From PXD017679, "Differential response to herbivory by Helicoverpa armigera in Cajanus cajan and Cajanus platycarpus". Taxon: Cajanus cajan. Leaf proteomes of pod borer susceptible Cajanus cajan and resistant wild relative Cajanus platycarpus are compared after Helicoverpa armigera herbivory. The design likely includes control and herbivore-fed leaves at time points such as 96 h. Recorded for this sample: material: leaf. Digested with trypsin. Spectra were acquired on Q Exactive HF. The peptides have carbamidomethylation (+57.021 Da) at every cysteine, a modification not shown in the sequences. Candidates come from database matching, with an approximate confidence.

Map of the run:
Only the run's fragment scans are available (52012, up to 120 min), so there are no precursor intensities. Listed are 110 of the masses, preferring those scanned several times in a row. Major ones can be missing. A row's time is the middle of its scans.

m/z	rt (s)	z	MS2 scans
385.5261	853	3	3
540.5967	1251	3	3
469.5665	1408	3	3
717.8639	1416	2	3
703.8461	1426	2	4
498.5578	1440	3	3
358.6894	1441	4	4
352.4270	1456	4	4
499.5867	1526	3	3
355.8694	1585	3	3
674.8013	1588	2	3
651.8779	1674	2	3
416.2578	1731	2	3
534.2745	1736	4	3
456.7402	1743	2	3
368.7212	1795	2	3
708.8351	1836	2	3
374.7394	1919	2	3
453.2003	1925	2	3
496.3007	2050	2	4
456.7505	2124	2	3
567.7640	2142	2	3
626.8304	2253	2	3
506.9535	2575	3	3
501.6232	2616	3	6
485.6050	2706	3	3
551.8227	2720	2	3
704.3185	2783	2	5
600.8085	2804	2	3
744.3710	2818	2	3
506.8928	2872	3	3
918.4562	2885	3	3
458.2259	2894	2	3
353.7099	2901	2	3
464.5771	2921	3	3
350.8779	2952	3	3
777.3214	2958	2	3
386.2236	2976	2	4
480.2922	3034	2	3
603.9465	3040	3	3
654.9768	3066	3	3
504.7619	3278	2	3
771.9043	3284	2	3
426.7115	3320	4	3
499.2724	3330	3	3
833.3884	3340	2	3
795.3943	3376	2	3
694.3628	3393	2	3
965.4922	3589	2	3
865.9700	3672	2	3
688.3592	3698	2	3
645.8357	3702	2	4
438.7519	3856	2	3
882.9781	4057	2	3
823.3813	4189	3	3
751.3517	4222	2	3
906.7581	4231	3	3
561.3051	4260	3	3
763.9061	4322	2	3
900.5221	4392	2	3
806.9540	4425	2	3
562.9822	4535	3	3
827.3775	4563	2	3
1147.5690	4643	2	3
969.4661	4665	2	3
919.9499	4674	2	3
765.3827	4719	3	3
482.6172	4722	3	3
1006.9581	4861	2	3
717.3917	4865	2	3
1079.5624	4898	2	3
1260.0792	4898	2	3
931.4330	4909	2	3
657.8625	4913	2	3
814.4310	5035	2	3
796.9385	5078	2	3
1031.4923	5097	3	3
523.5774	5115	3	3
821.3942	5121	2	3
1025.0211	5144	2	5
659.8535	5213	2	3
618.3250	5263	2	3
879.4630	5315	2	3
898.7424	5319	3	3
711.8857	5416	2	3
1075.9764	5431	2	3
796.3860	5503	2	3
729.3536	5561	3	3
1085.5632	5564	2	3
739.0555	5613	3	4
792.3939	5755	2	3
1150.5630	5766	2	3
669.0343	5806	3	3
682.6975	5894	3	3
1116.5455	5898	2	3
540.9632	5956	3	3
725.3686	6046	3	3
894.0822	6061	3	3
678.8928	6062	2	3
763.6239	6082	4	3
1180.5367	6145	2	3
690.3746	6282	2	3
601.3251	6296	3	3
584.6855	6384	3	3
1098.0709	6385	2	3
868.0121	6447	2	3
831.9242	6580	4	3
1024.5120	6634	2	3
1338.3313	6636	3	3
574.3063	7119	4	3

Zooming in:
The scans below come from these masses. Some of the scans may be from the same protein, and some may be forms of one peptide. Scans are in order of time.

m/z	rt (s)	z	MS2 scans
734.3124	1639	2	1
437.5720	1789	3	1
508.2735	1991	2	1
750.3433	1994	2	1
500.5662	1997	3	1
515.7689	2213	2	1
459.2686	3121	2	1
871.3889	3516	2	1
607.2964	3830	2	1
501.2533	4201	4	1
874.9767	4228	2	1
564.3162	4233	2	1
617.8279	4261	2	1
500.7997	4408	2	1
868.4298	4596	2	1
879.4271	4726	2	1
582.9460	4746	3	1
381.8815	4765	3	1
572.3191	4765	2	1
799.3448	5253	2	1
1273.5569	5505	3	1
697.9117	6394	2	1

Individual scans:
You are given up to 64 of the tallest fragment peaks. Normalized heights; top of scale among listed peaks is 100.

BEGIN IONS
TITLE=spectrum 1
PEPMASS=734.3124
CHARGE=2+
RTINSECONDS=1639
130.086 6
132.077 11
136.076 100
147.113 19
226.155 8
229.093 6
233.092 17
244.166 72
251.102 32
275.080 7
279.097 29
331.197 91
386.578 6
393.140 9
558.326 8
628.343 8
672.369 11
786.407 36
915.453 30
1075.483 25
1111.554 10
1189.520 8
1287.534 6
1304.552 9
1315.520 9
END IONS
What each peak is: y(1) +K = 147.113 | y(2) +P = 244.166 | y(3) +S = 331.197 | y(5) +NI = 558.326 | y(6) +N = 672.369 | y(7) +N = 786.407 | y(8) +E = 915.453 | y(9) +C = 1075.483 | y(10) +N = 1189.520 | y(11) +D = 1304.552 | b(2) +YD = 279.097 | b(3) +N = 393.140 | y(1)-NH3 = 130.086 | y(2)-H2O = 226.155 | y(11)-NH3 = 1287.534 | a(2) = 251.102 | NN internal = 229.093 | NC internal = 275.080 | Imm-Y = 136.076
Hits:
1. YDNCENNNISPK (prob. 0.99)

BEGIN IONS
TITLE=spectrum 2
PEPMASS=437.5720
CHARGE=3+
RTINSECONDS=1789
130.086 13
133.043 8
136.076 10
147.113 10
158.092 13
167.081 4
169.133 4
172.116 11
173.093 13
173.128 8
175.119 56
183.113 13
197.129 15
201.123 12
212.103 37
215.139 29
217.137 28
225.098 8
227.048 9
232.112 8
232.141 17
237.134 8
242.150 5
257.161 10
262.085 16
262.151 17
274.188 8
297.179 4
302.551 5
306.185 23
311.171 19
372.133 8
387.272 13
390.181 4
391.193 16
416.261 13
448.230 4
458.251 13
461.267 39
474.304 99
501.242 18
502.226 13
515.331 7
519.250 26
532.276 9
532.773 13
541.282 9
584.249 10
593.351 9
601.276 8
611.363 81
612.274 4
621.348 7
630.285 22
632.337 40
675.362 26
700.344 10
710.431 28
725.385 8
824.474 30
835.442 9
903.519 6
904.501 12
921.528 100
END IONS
What each peak is: nothing assigned
Hits: unassigned

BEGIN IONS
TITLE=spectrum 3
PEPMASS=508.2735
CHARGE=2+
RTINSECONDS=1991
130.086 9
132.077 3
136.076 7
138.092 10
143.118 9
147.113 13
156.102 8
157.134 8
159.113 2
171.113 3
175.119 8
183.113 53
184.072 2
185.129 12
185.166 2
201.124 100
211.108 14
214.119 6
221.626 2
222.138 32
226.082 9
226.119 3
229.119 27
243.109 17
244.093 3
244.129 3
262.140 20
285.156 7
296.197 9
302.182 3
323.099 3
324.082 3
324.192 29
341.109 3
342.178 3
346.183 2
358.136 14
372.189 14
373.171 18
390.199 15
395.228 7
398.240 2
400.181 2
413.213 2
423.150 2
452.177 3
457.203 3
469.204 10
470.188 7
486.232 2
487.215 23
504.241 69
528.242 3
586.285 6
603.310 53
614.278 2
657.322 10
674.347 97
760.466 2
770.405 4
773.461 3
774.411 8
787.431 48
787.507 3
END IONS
What each peak is: y(1) +K = 147.113 | y(2) +D = 262.140 | y(3) +Q = 390.199 | y(4) +N = 504.241 | y(5) +V = 603.310 | y(6) +A = 674.347 | y(7) +I = 787.431 | b(2) +EV = 229.119 | y(1)-NH3 = 130.086 | y(2)-H2O = 244.129 | y(3)-H2O = 372.189 | y(3)-NH3 = 373.171 | y(4)-H2O = 486.232 | y(4)-NH3 = 487.215 | y(5)-NH3 = 586.285 | y(6)-NH3 = 657.322 | y(7)-NH3 = 770.405 | b(2)-H2O = 211.108 | b(3)-H2O = 324.192 | b(4)-H2O = 395.228 | a(2) = 201.124 | AV-CO internal = 143.118 | IA-CO internal = 157.134 | AV internal = 171.113 | IA internal = 185.129 | VN internal = 214.119 | NQ internal = 243.109 | QD internal = 244.093 | AVN internal = 285.156 | VNQ internal = 342.178 | NQD internal = 358.136 | IAVN internal = 398.240 | AVNQ internal = 413.213 | VNQD internal = 457.203
Hits:
1. EVIAVNQDK (prob. 0.99)

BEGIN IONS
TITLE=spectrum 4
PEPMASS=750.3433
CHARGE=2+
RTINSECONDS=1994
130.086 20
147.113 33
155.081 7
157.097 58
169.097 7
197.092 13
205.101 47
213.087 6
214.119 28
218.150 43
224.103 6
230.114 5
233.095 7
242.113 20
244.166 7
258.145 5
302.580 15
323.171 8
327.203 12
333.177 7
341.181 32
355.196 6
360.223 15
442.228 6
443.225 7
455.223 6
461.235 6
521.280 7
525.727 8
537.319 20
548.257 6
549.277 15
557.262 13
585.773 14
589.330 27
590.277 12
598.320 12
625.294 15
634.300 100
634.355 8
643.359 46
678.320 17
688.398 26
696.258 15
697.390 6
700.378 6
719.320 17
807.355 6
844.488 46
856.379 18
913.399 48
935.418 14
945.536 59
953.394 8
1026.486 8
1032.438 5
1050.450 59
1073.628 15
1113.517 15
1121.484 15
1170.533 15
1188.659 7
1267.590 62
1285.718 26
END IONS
What each peak is: y(1) +K = 147.113 | y(2) +A = 218.150 | y(3) +D = 333.177 | y(4) +Q = 461.235 | y(5) +E = 590.277 | y(6) +E = 719.320 | y(7) +H = 856.379 | y(8) +G = 913.399 | y(9) +L = 1026.486 | y(10) +S = 1113.517 | y(10)++ = 557.262 | y(11) +G = 1170.533 | y(11)++ = 585.773 | y(12) +P = 1267.590 | y(12)++ = 634.300 | b(2) +TM = 233.095 | y(1)-NH3 = 130.086 | y(4)-H2O = 443.225 | y(10)-H2O++ = 548.257 | y(12)-H2O++ = 625.294 | a(2) = 205.101 | PG internal = 155.081 | PGS-H2O internal = 224.103 | PGS internal = 242.113 | GSL internal = 258.145 | PGSL internal = 355.196 | PGSLGH internal = 549.277
Hits:
1. TMPGSLGHEEQDAK (prob. 0.99)

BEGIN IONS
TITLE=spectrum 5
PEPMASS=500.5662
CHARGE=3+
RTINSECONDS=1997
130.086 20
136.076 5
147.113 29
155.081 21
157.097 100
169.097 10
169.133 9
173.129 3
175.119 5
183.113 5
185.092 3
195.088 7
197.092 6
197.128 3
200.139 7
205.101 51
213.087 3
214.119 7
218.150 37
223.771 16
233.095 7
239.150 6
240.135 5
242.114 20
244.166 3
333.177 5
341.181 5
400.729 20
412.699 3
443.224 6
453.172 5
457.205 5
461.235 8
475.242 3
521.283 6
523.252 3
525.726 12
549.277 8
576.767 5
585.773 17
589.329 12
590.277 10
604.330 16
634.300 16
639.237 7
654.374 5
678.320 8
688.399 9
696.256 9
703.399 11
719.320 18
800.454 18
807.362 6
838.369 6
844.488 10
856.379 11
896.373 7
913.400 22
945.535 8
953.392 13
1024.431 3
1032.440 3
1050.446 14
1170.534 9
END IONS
The same neutral mass as scan 4, at another charge and at about the same time. Recurring here: that scan's y(4), y(5), y(6), y(7), y(8), y(11), y(11)++ and y(12)++.
What each peak is: y(1) +K = 147.113 | y(2) +A = 218.150 | y(3) +D = 333.177 | y(4) +Q = 461.235 | y(5) +E = 590.277 | y(6) +E = 719.320 | y(7) +H = 856.379 | y(8) +G = 913.400 | y(8)++ = 457.205 | y(11) +GSL = 1170.534 | y(11)++ = 585.773 | y(12)++ +P = 634.300 | b(2) +TM = 233.095 | y(1)-NH3 = 130.086 | y(2)-H2O = 200.139 | y(4)-H2O = 443.224 | y(7)-H2O = 838.369 | y(8)-NH3 = 896.373 | y(11)-H2O++ = 576.767 | a(2) = 205.101 | PGS internal = 242.114 | GHEE internal = 453.172 | PGSLGH internal = 549.277
Hits:
1. TMPGSLGHEEQDAK (prob. 0.99)

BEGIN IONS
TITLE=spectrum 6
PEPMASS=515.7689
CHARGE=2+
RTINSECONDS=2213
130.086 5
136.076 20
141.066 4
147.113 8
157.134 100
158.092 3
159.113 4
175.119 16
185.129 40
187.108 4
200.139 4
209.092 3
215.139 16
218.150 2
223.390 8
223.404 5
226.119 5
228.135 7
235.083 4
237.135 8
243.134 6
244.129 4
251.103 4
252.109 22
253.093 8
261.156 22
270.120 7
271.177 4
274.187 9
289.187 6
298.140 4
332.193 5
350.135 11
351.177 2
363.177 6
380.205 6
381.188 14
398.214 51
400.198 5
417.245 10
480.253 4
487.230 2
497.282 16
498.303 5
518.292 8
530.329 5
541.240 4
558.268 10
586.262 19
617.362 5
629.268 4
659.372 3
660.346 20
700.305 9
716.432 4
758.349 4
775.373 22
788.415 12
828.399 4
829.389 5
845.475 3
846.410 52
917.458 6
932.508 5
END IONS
What each peak is: y(1) +K = 147.113 | y(2) +N = 261.156 | y(3) +H = 398.214 | y(4) +V = 497.282 | y(5) +Y = 660.346 | y(6) +D = 775.373 | y(7) +A = 846.410 | y(8)++ +L = 480.253 | b(2) +AL = 185.129 | y(1)-NH3 = 130.086 | y(2)-NH3 = 244.129 | y(3)-H2O = 380.205 | y(3)-NH3 = 381.188 | y(6)-NH3 = 758.349 | y(7)-H2O = 828.399 | y(7)-NH3 = 829.389 | a(2) = 157.134 | VH internal = 237.135 | HN internal = 252.109 | ADY internal = 350.135 | VHN internal = 351.177 | YVH internal = 400.198 | Imm-Y = 136.076
Hits:
1. ALADYVHNK (prob. 0.99)
Further peaks fit a co-eluting peptide: VSEVVSVGQK (2+), giving b(2) = 187.108 | y(3) = 332.193 | y(5) = 518.292 | y(6) = 617.362 | y(7) = 716.432 | y(8) = 845.475 | y(9) = 932.508

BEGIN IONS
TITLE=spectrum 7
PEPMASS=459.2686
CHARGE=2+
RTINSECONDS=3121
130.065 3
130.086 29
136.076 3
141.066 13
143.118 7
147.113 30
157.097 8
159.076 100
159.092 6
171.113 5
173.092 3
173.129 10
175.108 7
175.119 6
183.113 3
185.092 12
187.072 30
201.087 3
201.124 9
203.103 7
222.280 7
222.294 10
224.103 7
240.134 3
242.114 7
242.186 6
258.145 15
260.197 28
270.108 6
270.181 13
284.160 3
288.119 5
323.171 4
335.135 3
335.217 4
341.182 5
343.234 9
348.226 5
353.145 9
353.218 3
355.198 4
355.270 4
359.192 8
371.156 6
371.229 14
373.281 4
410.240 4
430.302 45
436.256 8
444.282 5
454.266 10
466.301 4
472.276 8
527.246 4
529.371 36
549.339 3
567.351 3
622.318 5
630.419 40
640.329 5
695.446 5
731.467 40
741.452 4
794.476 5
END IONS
What each peak is: y(1) +K = 147.113 | y(2) +I = 260.197 | y(3) +L = 373.281 | y(4) +G = 430.302 | y(5) +V = 529.371 | y(6) +T = 630.419 | y(7) +T = 731.467 | b(2) +DA = 187.072 | b(3) +T = 288.119 | y(1)-NH3 = 130.086 | y(2)-H2O = 242.186 | y(3)-H2O = 355.270 | b(3)-H2O = 270.108 | b(4)-H2O = 371.156 | b(6)-H2O = 527.246 | b(7)-H2O = 640.329 | a(2) = 159.076 | GL-CO internal = 143.118 | VG internal = 157.097 | GL internal = 171.113 | AT internal = 173.092 | TV-CO internal = 173.129 | TT-CO internal = 175.108 | TV-H2O internal = 183.113 | TT-H2O internal = 185.092 | TV internal = 201.124 | TT internal = 203.103 | TVG-H2O internal = 240.134 | TVG internal = 258.145 | VGL internal = 270.181 | TTVG internal = 359.192 | TVGL internal = 371.229
Hits:
1. DATTVGLIK (prob. 0.99)

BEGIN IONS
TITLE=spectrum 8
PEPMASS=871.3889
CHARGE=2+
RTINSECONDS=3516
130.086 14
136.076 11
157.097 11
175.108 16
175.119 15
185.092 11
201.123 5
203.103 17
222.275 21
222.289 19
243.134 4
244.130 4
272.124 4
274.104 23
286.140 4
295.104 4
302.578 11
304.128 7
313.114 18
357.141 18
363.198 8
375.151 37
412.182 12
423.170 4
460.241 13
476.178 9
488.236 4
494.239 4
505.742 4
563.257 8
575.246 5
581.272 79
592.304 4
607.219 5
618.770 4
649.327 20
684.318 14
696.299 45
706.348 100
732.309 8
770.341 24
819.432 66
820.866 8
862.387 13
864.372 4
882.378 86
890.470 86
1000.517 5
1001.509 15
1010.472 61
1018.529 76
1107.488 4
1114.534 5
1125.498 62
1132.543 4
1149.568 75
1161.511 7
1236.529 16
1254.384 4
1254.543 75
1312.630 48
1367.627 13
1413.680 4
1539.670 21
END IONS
What each peak is: y(1) +R = 175.119 | y(3) +TS = 363.198 | y(4) +M = 494.239 | y(5) +S = 581.272 | y(6) +D = 696.299 | y(7) +W = 882.378 | y(8) +K = 1010.472 | y(8)++ = 505.742 | y(9) +D = 1125.498 | y(9)++ = 563.257 | y(10) +E = 1254.543 | y(11) +I = 1367.627 | y(11)++ = 684.318 | y(13) +GD = 1539.670 | y(13)++ = 770.341 | y(14)++ +T = 820.866 | b(2) +TT = 203.103 | b(4) +GD = 375.151 | b(5) +I = 488.236 | b(7) +ED = 732.309 | b(10) +KWD = 1161.511 | y(7)-H2O = 864.372 | y(9)-H2O = 1107.488 | y(10)-H2O = 1236.529 | y(10)-H2O++ = 618.770 | b(2)-H2O = 185.092 | b(4)-H2O = 357.141 | a(2) = 175.108 | a(5) = 460.241 | p-H2O++ = 862.387 | IE internal = 243.134 | DK internal = 244.130 | TGD internal = 274.104 | GDI internal = 286.140
Hits:
1. TTGDIEDKWDSMTSR (prob. 0.99)
Further peaks fit a co-eluting peptide: VGDGTYMQALGGSTQTR (2+), giving b(2) = 157.097 | b(3) = 272.124 | y(5) = 592.304 | y(6) = 649.327 | y(7) = 706.348 | y(8) = 819.432 | y(9) = 890.470 | y(10) = 1018.529 | y(11) = 1149.568 | y(12) = 1312.630 | y(13) = 1413.680

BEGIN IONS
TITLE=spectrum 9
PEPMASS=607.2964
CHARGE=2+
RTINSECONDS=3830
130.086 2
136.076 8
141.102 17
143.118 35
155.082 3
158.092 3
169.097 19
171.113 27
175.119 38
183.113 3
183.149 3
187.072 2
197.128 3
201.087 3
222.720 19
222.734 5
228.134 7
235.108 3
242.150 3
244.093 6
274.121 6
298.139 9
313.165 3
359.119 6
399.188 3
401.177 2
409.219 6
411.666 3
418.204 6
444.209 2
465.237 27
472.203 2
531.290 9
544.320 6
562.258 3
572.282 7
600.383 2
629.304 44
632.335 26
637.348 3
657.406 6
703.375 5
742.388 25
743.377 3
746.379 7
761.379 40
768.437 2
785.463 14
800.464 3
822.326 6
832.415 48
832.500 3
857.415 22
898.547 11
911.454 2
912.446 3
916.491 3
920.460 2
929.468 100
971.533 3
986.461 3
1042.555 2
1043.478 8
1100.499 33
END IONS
What each peak is: y(1) +R = 175.119 | y(3) +SF = 409.219 | y(4) +Y = 572.282 | y(5) +G = 629.304 | y(6) +I = 742.388 | y(7) +D = 857.415 | y(8) +E = 986.461 | y(9) +G = 1043.478 | y(10) +G = 1100.499 | b(2) +LG = 171.113 | b(3) +G = 228.134 | b(5) +ED = 472.203 | y(1)-NH3 = 158.092 | a(2) = 143.118 | a(5) = 444.209 | GGE internal = 244.093 | GGED internal = 359.119 | Imm-Y = 136.076
Hits:
1. LGGEDIGYSFR (prob. 0.99)
Further peaks fit a co-eluting peptide: GILPAETLQDR (2+), giving y(3) = 418.204 | y(4) = 531.290 | y(5) = 632.335 | y(6) = 761.379 | y(7) = 832.415 | y(8) = 929.468 | y(9) = 1042.555

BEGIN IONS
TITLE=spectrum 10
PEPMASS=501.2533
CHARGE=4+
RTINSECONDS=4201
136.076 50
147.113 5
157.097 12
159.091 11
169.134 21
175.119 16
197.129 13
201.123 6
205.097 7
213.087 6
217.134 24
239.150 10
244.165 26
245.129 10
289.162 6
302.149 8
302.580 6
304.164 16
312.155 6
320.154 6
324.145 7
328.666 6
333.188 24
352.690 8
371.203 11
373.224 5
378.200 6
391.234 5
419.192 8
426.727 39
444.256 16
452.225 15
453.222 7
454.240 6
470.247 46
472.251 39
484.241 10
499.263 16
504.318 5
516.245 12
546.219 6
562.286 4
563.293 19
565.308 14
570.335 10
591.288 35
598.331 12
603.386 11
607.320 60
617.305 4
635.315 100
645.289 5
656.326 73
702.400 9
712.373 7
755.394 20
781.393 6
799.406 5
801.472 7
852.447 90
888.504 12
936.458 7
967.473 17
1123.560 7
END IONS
What each peak is: y(1) +R = 175.119 | y(3) +GT = 333.188 | y(4) +H = 470.247 | y(5) +W = 656.326 | y(5)++ = 328.666 | y(6) +V = 755.394 | y(6)++ = 378.200 | y(7) +P = 852.447 | y(7)++ = 426.727 | y(8) +D = 967.473 | y(8)++ = 484.241 | y(10) +GV = 1123.560 | y(10)++ = 562.286 | b(3) +VRD = 371.203 | b(4) +T = 472.251 | b(5) +Y = 635.315 | b(8) +PFG = 936.458 | y(4)-NH3 = 453.222 | y(5)-NH3++ = 320.154 | b(2)-NH3 = 239.150 | b(4)-H2O = 454.240 | b(5)-H2O = 617.305 | a(4) = 444.256 | a(5) = 607.320 | GV internal = 157.097 | PV-CO internal = 169.134 | PV internal = 197.129 | FG internal = 205.097 | DP internal = 213.087 | PF-CO internal = 217.134 | PF internal = 245.129 | PFG internal = 302.149 | FGV internal = 304.164 | VDP internal = 312.155 | WH internal = 324.145 | FGVD internal = 419.192 | PFGVD internal = 516.245 | Imm-Y = 136.076 | Imm-W = 159.091
Hits:
1. VRDTYPFGVDPVWHGTR (prob. 0.99)

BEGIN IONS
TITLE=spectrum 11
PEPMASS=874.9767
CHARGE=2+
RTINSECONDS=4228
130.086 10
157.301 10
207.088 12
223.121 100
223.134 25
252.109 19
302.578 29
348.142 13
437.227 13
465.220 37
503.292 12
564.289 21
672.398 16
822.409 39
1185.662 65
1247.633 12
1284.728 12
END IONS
What each peak is: y(6) = 672.398 | y(11) = 1185.662 | y(12) +V = 1284.728 | b(2) +HN = 252.109 | b(4) +NV = 465.220 | b(5) +V = 564.289 | y(1)-NH3 = 130.086 | b(3)-H2O = 348.142 | a(4) = 437.227
Hits:
1. HNNVVPTMALGVQQLK (prob. 0.90)

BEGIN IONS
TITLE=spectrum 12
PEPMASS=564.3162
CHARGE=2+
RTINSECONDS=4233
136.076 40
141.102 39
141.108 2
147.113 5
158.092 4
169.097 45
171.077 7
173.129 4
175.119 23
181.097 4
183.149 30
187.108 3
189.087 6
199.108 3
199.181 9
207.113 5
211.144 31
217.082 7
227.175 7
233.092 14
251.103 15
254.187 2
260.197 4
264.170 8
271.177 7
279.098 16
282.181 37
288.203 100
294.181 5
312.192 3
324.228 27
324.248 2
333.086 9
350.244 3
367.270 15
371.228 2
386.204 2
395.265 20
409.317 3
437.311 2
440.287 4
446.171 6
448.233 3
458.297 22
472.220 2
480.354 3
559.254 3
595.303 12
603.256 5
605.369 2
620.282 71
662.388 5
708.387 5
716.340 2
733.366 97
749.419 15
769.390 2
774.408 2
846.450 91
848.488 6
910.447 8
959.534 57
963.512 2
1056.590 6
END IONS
What each peak is: y(1) +R = 175.119 | y(2) +I = 288.203 | y(5) +GCD = 620.282 | y(6) +I = 733.366 | y(7) +L = 846.450 | y(8) +L = 959.534 | y(9) +P = 1056.590 | b(2) +AP = 169.097 | b(3) +L = 282.181 | b(4) +L = 395.265 | y(1)-NH3 = 158.092 | y(2)-NH3 = 271.177 | y(3)-NH3 = 386.204 | y(5)-NH3 = 603.256 | y(6)-NH3 = 716.340 | b(3)-H2O = 264.170 | a(2) = 141.102 | a(3) = 254.187 | a(4) = 367.270 | PL-CO internal = 183.149 | LL-CO internal = 199.181 | PL internal = 211.144 | LL internal = 227.175 | PLL internal = 324.228 | GCD internal = 333.086 | PLLI internal = 437.311 | IGCD internal = 446.171
Hits:
1. APLLIGCDIR (prob. 0.99)
Further peaks fit a co-eluting peptide: YDVSGFPTLK (2+), giving y(1) = 147.113 | y(2) = 260.197 | b(2) = 279.098 | y(4) = 458.297 | y(5) = 605.369 | y(6) = 662.388 | y(7) = 749.419 | y(8) = 848.488 | y(9) = 963.512

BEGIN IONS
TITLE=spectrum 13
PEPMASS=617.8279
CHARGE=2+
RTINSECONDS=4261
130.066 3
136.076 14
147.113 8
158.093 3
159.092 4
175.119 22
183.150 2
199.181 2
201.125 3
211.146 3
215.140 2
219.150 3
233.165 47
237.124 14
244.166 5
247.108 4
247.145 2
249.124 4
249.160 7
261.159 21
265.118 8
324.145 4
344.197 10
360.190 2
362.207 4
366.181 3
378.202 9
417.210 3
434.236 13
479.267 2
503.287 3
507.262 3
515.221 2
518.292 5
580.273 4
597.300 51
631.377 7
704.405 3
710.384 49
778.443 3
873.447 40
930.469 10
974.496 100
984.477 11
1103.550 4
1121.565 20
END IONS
What each peak is: y(1) +R = 175.119 | y(4) +STA = 434.236 | y(5) +Y = 597.300 | y(6) +L = 710.384 | y(7) +Y = 873.447 | y(8) +T = 974.496 | y(9) +F = 1121.565 | b(2) +IF = 261.159 | b(3) +T = 362.207 | y(1)-NH3 = 158.093 | y(4)-NH3 = 417.210 | y(5)-NH3 = 580.273 | y(9)-H2O = 1103.550 | b(3)-H2O = 344.197 | b(4)-H2O = 507.262 | a(2) = 233.165 | TY-CO internal = 237.124 | TY-H2O internal = 247.108 | FT internal = 249.124 | TY internal = 265.118 | TYL-H2O internal = 360.190 | TYL internal = 378.202 | Imm-Y = 136.076
Hits:
1. IFTYLYSTAR (prob. 0.99)

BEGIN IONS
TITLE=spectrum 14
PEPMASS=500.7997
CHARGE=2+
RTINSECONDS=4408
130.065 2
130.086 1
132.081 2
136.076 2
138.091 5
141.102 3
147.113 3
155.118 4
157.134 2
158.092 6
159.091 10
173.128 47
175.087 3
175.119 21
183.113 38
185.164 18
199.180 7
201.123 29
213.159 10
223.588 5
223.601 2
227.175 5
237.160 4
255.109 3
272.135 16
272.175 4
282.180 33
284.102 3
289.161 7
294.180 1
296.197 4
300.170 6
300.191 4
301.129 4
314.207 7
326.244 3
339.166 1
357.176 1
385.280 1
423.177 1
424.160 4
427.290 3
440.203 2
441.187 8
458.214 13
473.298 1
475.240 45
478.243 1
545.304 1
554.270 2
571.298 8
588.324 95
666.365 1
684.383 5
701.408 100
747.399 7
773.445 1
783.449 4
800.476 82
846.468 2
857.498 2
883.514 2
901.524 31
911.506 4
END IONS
What each peak is: y(1) +R = 175.119 | y(2) +N = 289.161 | y(3) +W = 475.240 | y(4) +L = 588.324 | y(5) +I = 701.408 | y(6) +V = 800.476 | y(7) +T = 901.524 | b(2) +VT = 201.123 | b(3) +V = 300.191 | y(1)-NH3 = 158.092 | y(2)-NH3 = 272.135 | y(3)-NH3 = 458.214 | y(4)-NH3 = 571.298 | y(5)-NH3 = 684.383 | y(6)-NH3 = 783.449 | y(7)-H2O = 883.514 | b(2)-H2O = 183.113 | b(3)-H2O = 282.180 | a(2) = 173.128 | VI-CO internal = 185.164 | IL-CO internal = 199.180 | VI internal = 213.159 | IL internal = 227.175 | LW-CO internal = 272.175 | TVI-H2O internal = 296.197 | LW internal = 300.170 | WN internal = 301.129 | TVI internal = 314.207 | VIL internal = 326.244 | TVIL internal = 427.290 | Imm-W = 159.091
Hits:
1. VTVILWNR (prob. 0.99)

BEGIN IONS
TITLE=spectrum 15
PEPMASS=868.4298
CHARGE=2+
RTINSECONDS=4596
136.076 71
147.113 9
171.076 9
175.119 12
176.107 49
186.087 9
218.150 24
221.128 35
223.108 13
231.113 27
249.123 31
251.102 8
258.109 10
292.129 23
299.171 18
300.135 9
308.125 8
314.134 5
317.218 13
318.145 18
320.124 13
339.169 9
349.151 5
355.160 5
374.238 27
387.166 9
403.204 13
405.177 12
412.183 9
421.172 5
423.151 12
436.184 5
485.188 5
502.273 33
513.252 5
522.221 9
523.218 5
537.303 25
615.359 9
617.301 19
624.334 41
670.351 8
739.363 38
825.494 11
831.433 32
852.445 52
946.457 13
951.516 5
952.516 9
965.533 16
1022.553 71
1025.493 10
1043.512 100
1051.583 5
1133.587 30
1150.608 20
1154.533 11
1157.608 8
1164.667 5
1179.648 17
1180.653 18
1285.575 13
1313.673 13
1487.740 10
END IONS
What each peak is: y(1) +K = 147.113 | y(2) +A = 218.150 | y(3) +V = 317.218 | y(4) +G = 374.238 | y(5) +Y = 537.303 | y(6) +S = 624.334 | y(7) +D = 739.363 | y(8) +I = 852.445 | y(9) +I = 965.533 | y(10) +G = 1022.553 | y(11) +Q = 1150.608 | y(12) +Y = 1313.673 | y(14) +SS = 1487.740 | b(2) +FT = 249.123 | y(11)-NH3 = 1133.587 | b(2)-H2O = 231.113 | b(3)-H2O = 318.145 | b(4)-H2O = 405.177 | a(2) = 221.128 | QG internal = 186.087 | SY-CO internal = 223.108 | SY internal = 251.102 | YQ internal = 292.129 | QGI internal = 299.171 | SYG internal = 308.125 | YQG internal = 349.151 | DSYG internal = 423.151 | SYQG internal = 436.184 | Imm-Y = 136.076
Hits:
1. FTSSYQGIIDSYGVAK (prob. 0.99)

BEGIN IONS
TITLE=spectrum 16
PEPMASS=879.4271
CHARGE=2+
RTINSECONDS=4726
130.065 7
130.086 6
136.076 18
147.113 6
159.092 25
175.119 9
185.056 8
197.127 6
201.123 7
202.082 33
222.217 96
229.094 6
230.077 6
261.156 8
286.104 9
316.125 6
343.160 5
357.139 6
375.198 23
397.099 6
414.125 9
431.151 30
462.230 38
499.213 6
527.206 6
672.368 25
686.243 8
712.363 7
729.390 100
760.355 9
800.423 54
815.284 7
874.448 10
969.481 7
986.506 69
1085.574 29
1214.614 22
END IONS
What each peak is: y(1) +K = 147.113 | y(2) +N = 261.156 | y(3) +N = 375.198 | y(4) +S = 462.230 | y(6) +PL = 672.368 | y(7) +G = 729.390 | y(8) +A = 800.423 | y(9) +W = 986.506 | y(10) +V = 1085.574 | y(11) +E = 1214.614 | b(2) +SN = 202.082 | b(3) +N = 316.125 | b(4) +D = 431.151 | y(1)-NH3 = 130.086 | y(7)-NH3 = 712.363 | y(9)-NH3 = 969.481 | b(2)-NH3 = 185.056 | b(4)-NH3 = 414.125 | b(5)-NH3 = 527.206 | LS internal = 201.123 | NN internal = 229.094 | ND internal = 230.077 | NDL internal = 343.160 | Imm-W = 159.092
Hits:
1. SNNDLEVWAGPLSNNK (prob. 0.99)

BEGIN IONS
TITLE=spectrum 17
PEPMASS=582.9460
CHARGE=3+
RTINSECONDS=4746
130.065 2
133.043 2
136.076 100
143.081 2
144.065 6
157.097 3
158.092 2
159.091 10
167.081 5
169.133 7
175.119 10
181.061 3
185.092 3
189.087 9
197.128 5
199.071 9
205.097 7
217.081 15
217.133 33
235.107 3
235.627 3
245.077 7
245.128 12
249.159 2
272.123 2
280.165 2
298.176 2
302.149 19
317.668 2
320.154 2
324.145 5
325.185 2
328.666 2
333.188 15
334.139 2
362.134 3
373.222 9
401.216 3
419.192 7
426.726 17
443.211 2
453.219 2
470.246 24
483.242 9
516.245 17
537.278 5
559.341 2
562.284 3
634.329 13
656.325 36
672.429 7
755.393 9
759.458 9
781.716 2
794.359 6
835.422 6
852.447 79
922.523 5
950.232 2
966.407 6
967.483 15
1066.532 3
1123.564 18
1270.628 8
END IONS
Relative to scan 10, the neutral mass is about 255.17 Da lighter. Recurring here: scan 10's y(4), y(5), y(5)++, y(6), y(7), y(7)++, y(10) and y(10)++. Shifted by that mass: scan 10's b(4) to 217.081 (b(2) here).
What each peak is: y(1) +R = 175.119 | y(3) +GT = 333.188 | y(4) +H = 470.246 | y(4)++ = 235.627 | y(5) +W = 656.325 | y(5)++ = 328.666 | y(6) +V = 755.393 | y(7) +P = 852.447 | y(7)++ = 426.726 | y(9) +VD = 1066.532 | y(10) +G = 1123.564 | y(10)++ = 562.284 | y(11) +F = 1270.628 | b(2) +DT = 217.081 | y(1)-NH3 = 158.092 | y(4)-NH3 = 453.219 | y(5)-NH3++ = 320.154 | y(7)-NH3 = 835.422 | b(2)-H2O = 199.071 | b(3)-H2O = 362.134 | a(2) = 189.087 | GV internal = 157.097 | PV-CO internal = 169.133 | PV internal = 197.128 | FG internal = 205.097 | PF-CO internal = 217.133 | PF internal = 245.128 | GVD internal = 272.123 | PFG internal = 302.149 | WH internal = 324.145 | PFGV internal = 401.216 | FGVD internal = 419.192 | PFGVD internal = 516.245 | Imm-Y = 136.076 | Imm-W = 159.091
Hits:
1. DTYPFGVDPVWHGTR (prob. 0.99)

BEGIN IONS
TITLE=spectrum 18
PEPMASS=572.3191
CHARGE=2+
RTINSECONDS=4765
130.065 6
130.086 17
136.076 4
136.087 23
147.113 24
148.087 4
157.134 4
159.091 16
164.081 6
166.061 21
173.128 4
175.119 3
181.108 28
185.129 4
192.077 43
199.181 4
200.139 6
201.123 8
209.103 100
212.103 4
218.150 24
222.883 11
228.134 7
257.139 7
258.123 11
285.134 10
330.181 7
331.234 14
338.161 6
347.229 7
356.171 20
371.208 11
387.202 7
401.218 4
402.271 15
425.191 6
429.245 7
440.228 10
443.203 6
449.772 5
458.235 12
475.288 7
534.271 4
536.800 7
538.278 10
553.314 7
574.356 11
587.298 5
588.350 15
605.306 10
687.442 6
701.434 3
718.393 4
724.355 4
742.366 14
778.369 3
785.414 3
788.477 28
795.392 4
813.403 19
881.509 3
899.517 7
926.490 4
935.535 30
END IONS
What each peak is: y(1) +K = 147.113 | y(2) +A = 218.150 | y(3) +L = 331.234 | y(4) +A = 402.271 | y(5) +W = 588.350 | y(6) +I = 701.434 | y(8) +FS = 935.535 | y(9)++ +H = 536.800 | b(2) +AH = 209.103 | b(3) +F = 356.171 | b(4) +S = 443.203 | b(6) +IW = 742.366 | b(7) +A = 813.403 | b(8) +L = 926.490 | y(1)-NH3 = 130.086 | y(2)-H2O = 200.139 | y(2)-NH3 = 201.123 | b(3)-H2O = 338.161 | b(4)-H2O = 425.191 | b(5)-H2O = 538.278 | b(6)-H2O = 724.355 | b(7)-H2O = 795.392 | a(2) = 181.108 | a(7) = 785.414 | AL-CO internal = 157.134 | AL internal = 185.129 | HF-CO internal = 257.139 | WA internal = 258.123 | HF internal = 285.134 | IWA internal = 371.208 | SIW internal = 387.202 | FSIW internal = 534.271 | Imm-W = 159.091
Hits:
1. AHFSIWALAK (prob. 0.99)

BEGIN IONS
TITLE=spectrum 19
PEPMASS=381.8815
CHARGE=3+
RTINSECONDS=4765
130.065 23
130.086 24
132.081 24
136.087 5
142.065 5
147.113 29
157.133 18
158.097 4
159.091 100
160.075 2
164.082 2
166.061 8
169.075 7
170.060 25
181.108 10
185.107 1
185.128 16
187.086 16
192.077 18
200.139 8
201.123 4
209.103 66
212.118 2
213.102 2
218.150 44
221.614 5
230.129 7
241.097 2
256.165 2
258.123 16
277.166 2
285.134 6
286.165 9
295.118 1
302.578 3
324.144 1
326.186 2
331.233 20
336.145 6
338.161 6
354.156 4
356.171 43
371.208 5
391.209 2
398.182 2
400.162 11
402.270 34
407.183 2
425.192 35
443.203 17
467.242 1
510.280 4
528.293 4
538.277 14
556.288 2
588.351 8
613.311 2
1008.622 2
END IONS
The same neutral mass as scan 18, in a different charge state and at about the same time. Recurring here: scan 18's b(2), b(3), b(4), y(1), y(2), y(3), y(4) and y(5).
What each peak is: y(1) +K = 147.113 | y(2) +A = 218.150 | y(3) +L = 331.233 | y(4) +A = 402.270 | y(5) +W = 588.351 | b(2) +AH = 209.103 | b(3) +F = 356.171 | b(4) +S = 443.203 | b(5) +I = 556.288 | y(1)-NH3 = 130.086 | y(2)-H2O = 200.139 | y(2)-NH3 = 201.123 | y(5)-NH3++ = 286.165 | b(3)-H2O = 338.161 | b(4)-H2O = 425.192 | b(4)-H2O++ = 213.102 | b(5)-H2O = 538.277 | a(2) = 181.108 | a(5) = 528.293 | AL-CO internal = 157.133 | AL internal = 185.128 | WA-CO internal = 230.129 | ALA internal = 256.165 | WA internal = 258.123 | HF internal = 285.134 | IWA internal = 371.208 | Imm-W = 159.091
Hits:
1. AHFSIWALAK (prob. 0.99)

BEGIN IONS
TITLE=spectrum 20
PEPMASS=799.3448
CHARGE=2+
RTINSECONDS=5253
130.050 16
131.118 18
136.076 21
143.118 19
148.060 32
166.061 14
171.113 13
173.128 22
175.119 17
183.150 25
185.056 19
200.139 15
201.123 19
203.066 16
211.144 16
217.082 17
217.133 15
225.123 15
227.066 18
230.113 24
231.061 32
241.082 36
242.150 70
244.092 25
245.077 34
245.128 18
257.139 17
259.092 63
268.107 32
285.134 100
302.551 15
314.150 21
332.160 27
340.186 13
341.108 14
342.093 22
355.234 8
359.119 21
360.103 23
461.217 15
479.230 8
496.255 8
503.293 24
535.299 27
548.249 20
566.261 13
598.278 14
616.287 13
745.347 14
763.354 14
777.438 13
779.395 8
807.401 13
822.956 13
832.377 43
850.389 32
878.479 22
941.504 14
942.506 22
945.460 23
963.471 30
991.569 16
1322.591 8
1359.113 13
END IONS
What each peak is: y(1) +E = 148.060 | b(2) +FH = 285.134 | b(5) +PFS = 616.287 | b(6) +F = 763.354 | b(7) +S = 850.389 | b(8) +L = 963.471 | y(1)-H2O = 130.050 | y(2)-H2O = 259.092 | b(5)-H2O = 598.278 | b(6)-H2O = 745.347 | b(7)-H2O = 832.377 | b(8)-H2O = 945.460 | a(2) = 257.139 | PFS-H2O internal = 314.150 | PFS internal = 332.160 | DDE-H2O internal = 342.093 | QDD internal = 359.119 | DDE internal = 360.103 | PFSF internal = 479.230 | PFSFS internal = 566.261
Hits:
1. FHPFSFSLQDDEE (prob. 0.99)
Further peaks fit a co-eluting peptide: IQIIGVEPLESNILTGGKPGPHK (3+), giving b(2) = 242.150 | b(3) = 355.234 | y(5) = 535.299 | y(8) = 777.438 | y(9) = 878.479 | y(10) = 991.569

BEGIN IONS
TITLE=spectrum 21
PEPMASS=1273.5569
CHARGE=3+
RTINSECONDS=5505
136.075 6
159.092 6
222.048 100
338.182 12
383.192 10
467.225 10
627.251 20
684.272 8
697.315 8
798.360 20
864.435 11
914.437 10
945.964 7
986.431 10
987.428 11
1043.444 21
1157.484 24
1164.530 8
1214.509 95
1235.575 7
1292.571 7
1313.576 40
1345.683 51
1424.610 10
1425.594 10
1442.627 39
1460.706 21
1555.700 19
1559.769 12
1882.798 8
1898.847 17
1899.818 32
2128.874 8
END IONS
What each peak is: y(2) +YR = 338.182 | y(3) +E = 467.225 | y(5) +TE = 697.315 | y(6) +T = 798.360 | y(8) +GM = 986.431 | y(9) +G = 1043.444 | y(10) +N = 1157.484 | y(11) +G = 1214.509 | y(12) +V = 1313.576 | y(13) +E = 1442.627 | y(14) +L = 1555.700 | b(8) = 914.437 | b(10) +SY = 1164.530 | b(11) +A = 1235.575 | y(13)-H2O = 1424.610 | y(13)-NH3 = 1425.594 | PGGWND internal = 627.251 | Imm-Y = 136.075 | Imm-W = 159.092 | y(8) M+1 = 987.428
Hits:
1. ADLNDKWASYAGPGGWNDPDMLEVGNGGMTTEEYR isolated at M+2 (prob. 0.85)
2. ADLNDKWASYAGPGGWN(+0.98)DPDMLEVGNGGMTTEEYR isolated at M+1 (prob. 0.05)

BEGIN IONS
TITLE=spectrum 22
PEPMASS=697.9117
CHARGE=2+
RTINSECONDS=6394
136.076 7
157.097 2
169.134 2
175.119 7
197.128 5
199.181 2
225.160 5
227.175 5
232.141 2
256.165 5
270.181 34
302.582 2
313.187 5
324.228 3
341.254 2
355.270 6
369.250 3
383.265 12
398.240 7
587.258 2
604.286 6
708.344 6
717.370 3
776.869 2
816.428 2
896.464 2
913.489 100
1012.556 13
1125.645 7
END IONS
What each peak is: y(1) +R = 175.119 | y(2) +G = 232.141 | y(5) +WGE = 604.286 | y(6) +I = 717.370 | y(8) +PV = 913.489 | y(9) +V = 1012.556 | y(10) +L = 1125.645 | b(2) +GV = 157.097 | b(3) +L = 270.181 | b(4) +L = 383.265 | y(5)-NH3 = 587.258 | y(8)-NH3 = 896.464 | a(4) = 355.270 | VP-CO internal = 169.134 | VP internal = 197.128 | LL-CO internal = 199.181 | LL internal = 227.175
Hits:
1. GVLLVPVIWGEGR (prob. 0.99)

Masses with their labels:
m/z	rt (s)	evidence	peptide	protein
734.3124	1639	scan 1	YDNCENNNISPK	Alpha-galactosidase (A0A151T3T4)
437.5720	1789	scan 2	no label	-
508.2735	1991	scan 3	EVIAVNQDK	Alpha-galactosidase (A0A151T3T4)
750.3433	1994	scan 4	TMPGSLGHEEQDAK	Alpha-galactosidase (A0A151T3T4)
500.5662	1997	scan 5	TMPGSLGHEEQDAK	Alpha-galactosidase (A0A151T3T4)
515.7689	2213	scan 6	ALADYVHNK	Alpha-galactosidase (A0A151T3T4)
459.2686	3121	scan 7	DATTVGLIK	V-type proton ATPase subunit a (A0A151TMK3)
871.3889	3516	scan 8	TTGDIEDKWDSMTSR	Alpha-galactosidase (A0A151T3T4)
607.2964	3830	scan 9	LGGEDIGYSFR	Uncharacterized protein (A0A151S890)
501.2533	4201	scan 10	VRDTYPFGVDPVWHGTR	V-type proton ATPase subunit a (A0A151TMK3)
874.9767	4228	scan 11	HNNVVPTMALGVQQLK	Protein-serine/threonine kinase (A0A151T549)
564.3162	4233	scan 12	APLLIGCDIR	Alpha-galactosidase (A0A151T3T4)
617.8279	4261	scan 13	IFTYLYSTAR	Protein-serine/threonine kinase (A0A151T549)
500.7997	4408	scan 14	VTVILWNR	Alpha-galactosidase (A0A151T3T4)
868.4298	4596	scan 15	FTSSYQGIIDSYGVAK	V-type proton ATPase subunit a (A0A151TMK3)
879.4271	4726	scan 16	SNNDLEVWAGPLSNNK	Alpha-galactosidase (A0A151T3T4)
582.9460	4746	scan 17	DTYPFGVDPVWHGTR	V-type proton ATPase subunit a (A0A151TMK3)
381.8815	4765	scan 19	AHFSIWALAK	Alpha-galactosidase (A0A151T3T4)
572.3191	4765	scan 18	AHFSIWALAK	Alpha-galactosidase (A0A151T3T4)
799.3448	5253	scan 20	FHPFSFSLQDDEE	V-type proton ATPase subunit a (A0A151TMK3)
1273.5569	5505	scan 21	ADLNDKWASYAGPGGWNDPDMLEVGNGGMTTEEYR isolated at M+2	Alpha-galactosidase (A0A151T3T4)
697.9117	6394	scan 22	GVLLVPVIWGEGR	Uncharacterized protein (A0A151S890)

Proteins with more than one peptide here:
- Scans 1, 3, 4, 5, 6, 8, 12, 14, 16, 18, 19 and 21: 10 peptides of Alpha-galactosidase (KK1_016225, A0A151T3T4). These scans cover residues 66-74, 92-105, 117-128, 170-239, 253-261 and 271-294 of its 351 residues.
- Scans 7, 10, 15, 17 and 20: 5 peptides of V-type proton ATPase subunit a (KK1_021880, A0A151TMK3). These scans cover residues 391-406, 509-534 and 805-817 of its 817 residues.
- Scans 9 and 22: 2 peptides of Uncharacterized protein (KK1_027239, A0A151S890). These scans cover residues 157-167 and 312-324 of its 437 residues.
- Scans 11 and 13: 2 peptides of Protein-serine/threonine kinase (KK1_016697, A0A151T549). These scans cover residues 121-136 and 296-305 of its 370 residues.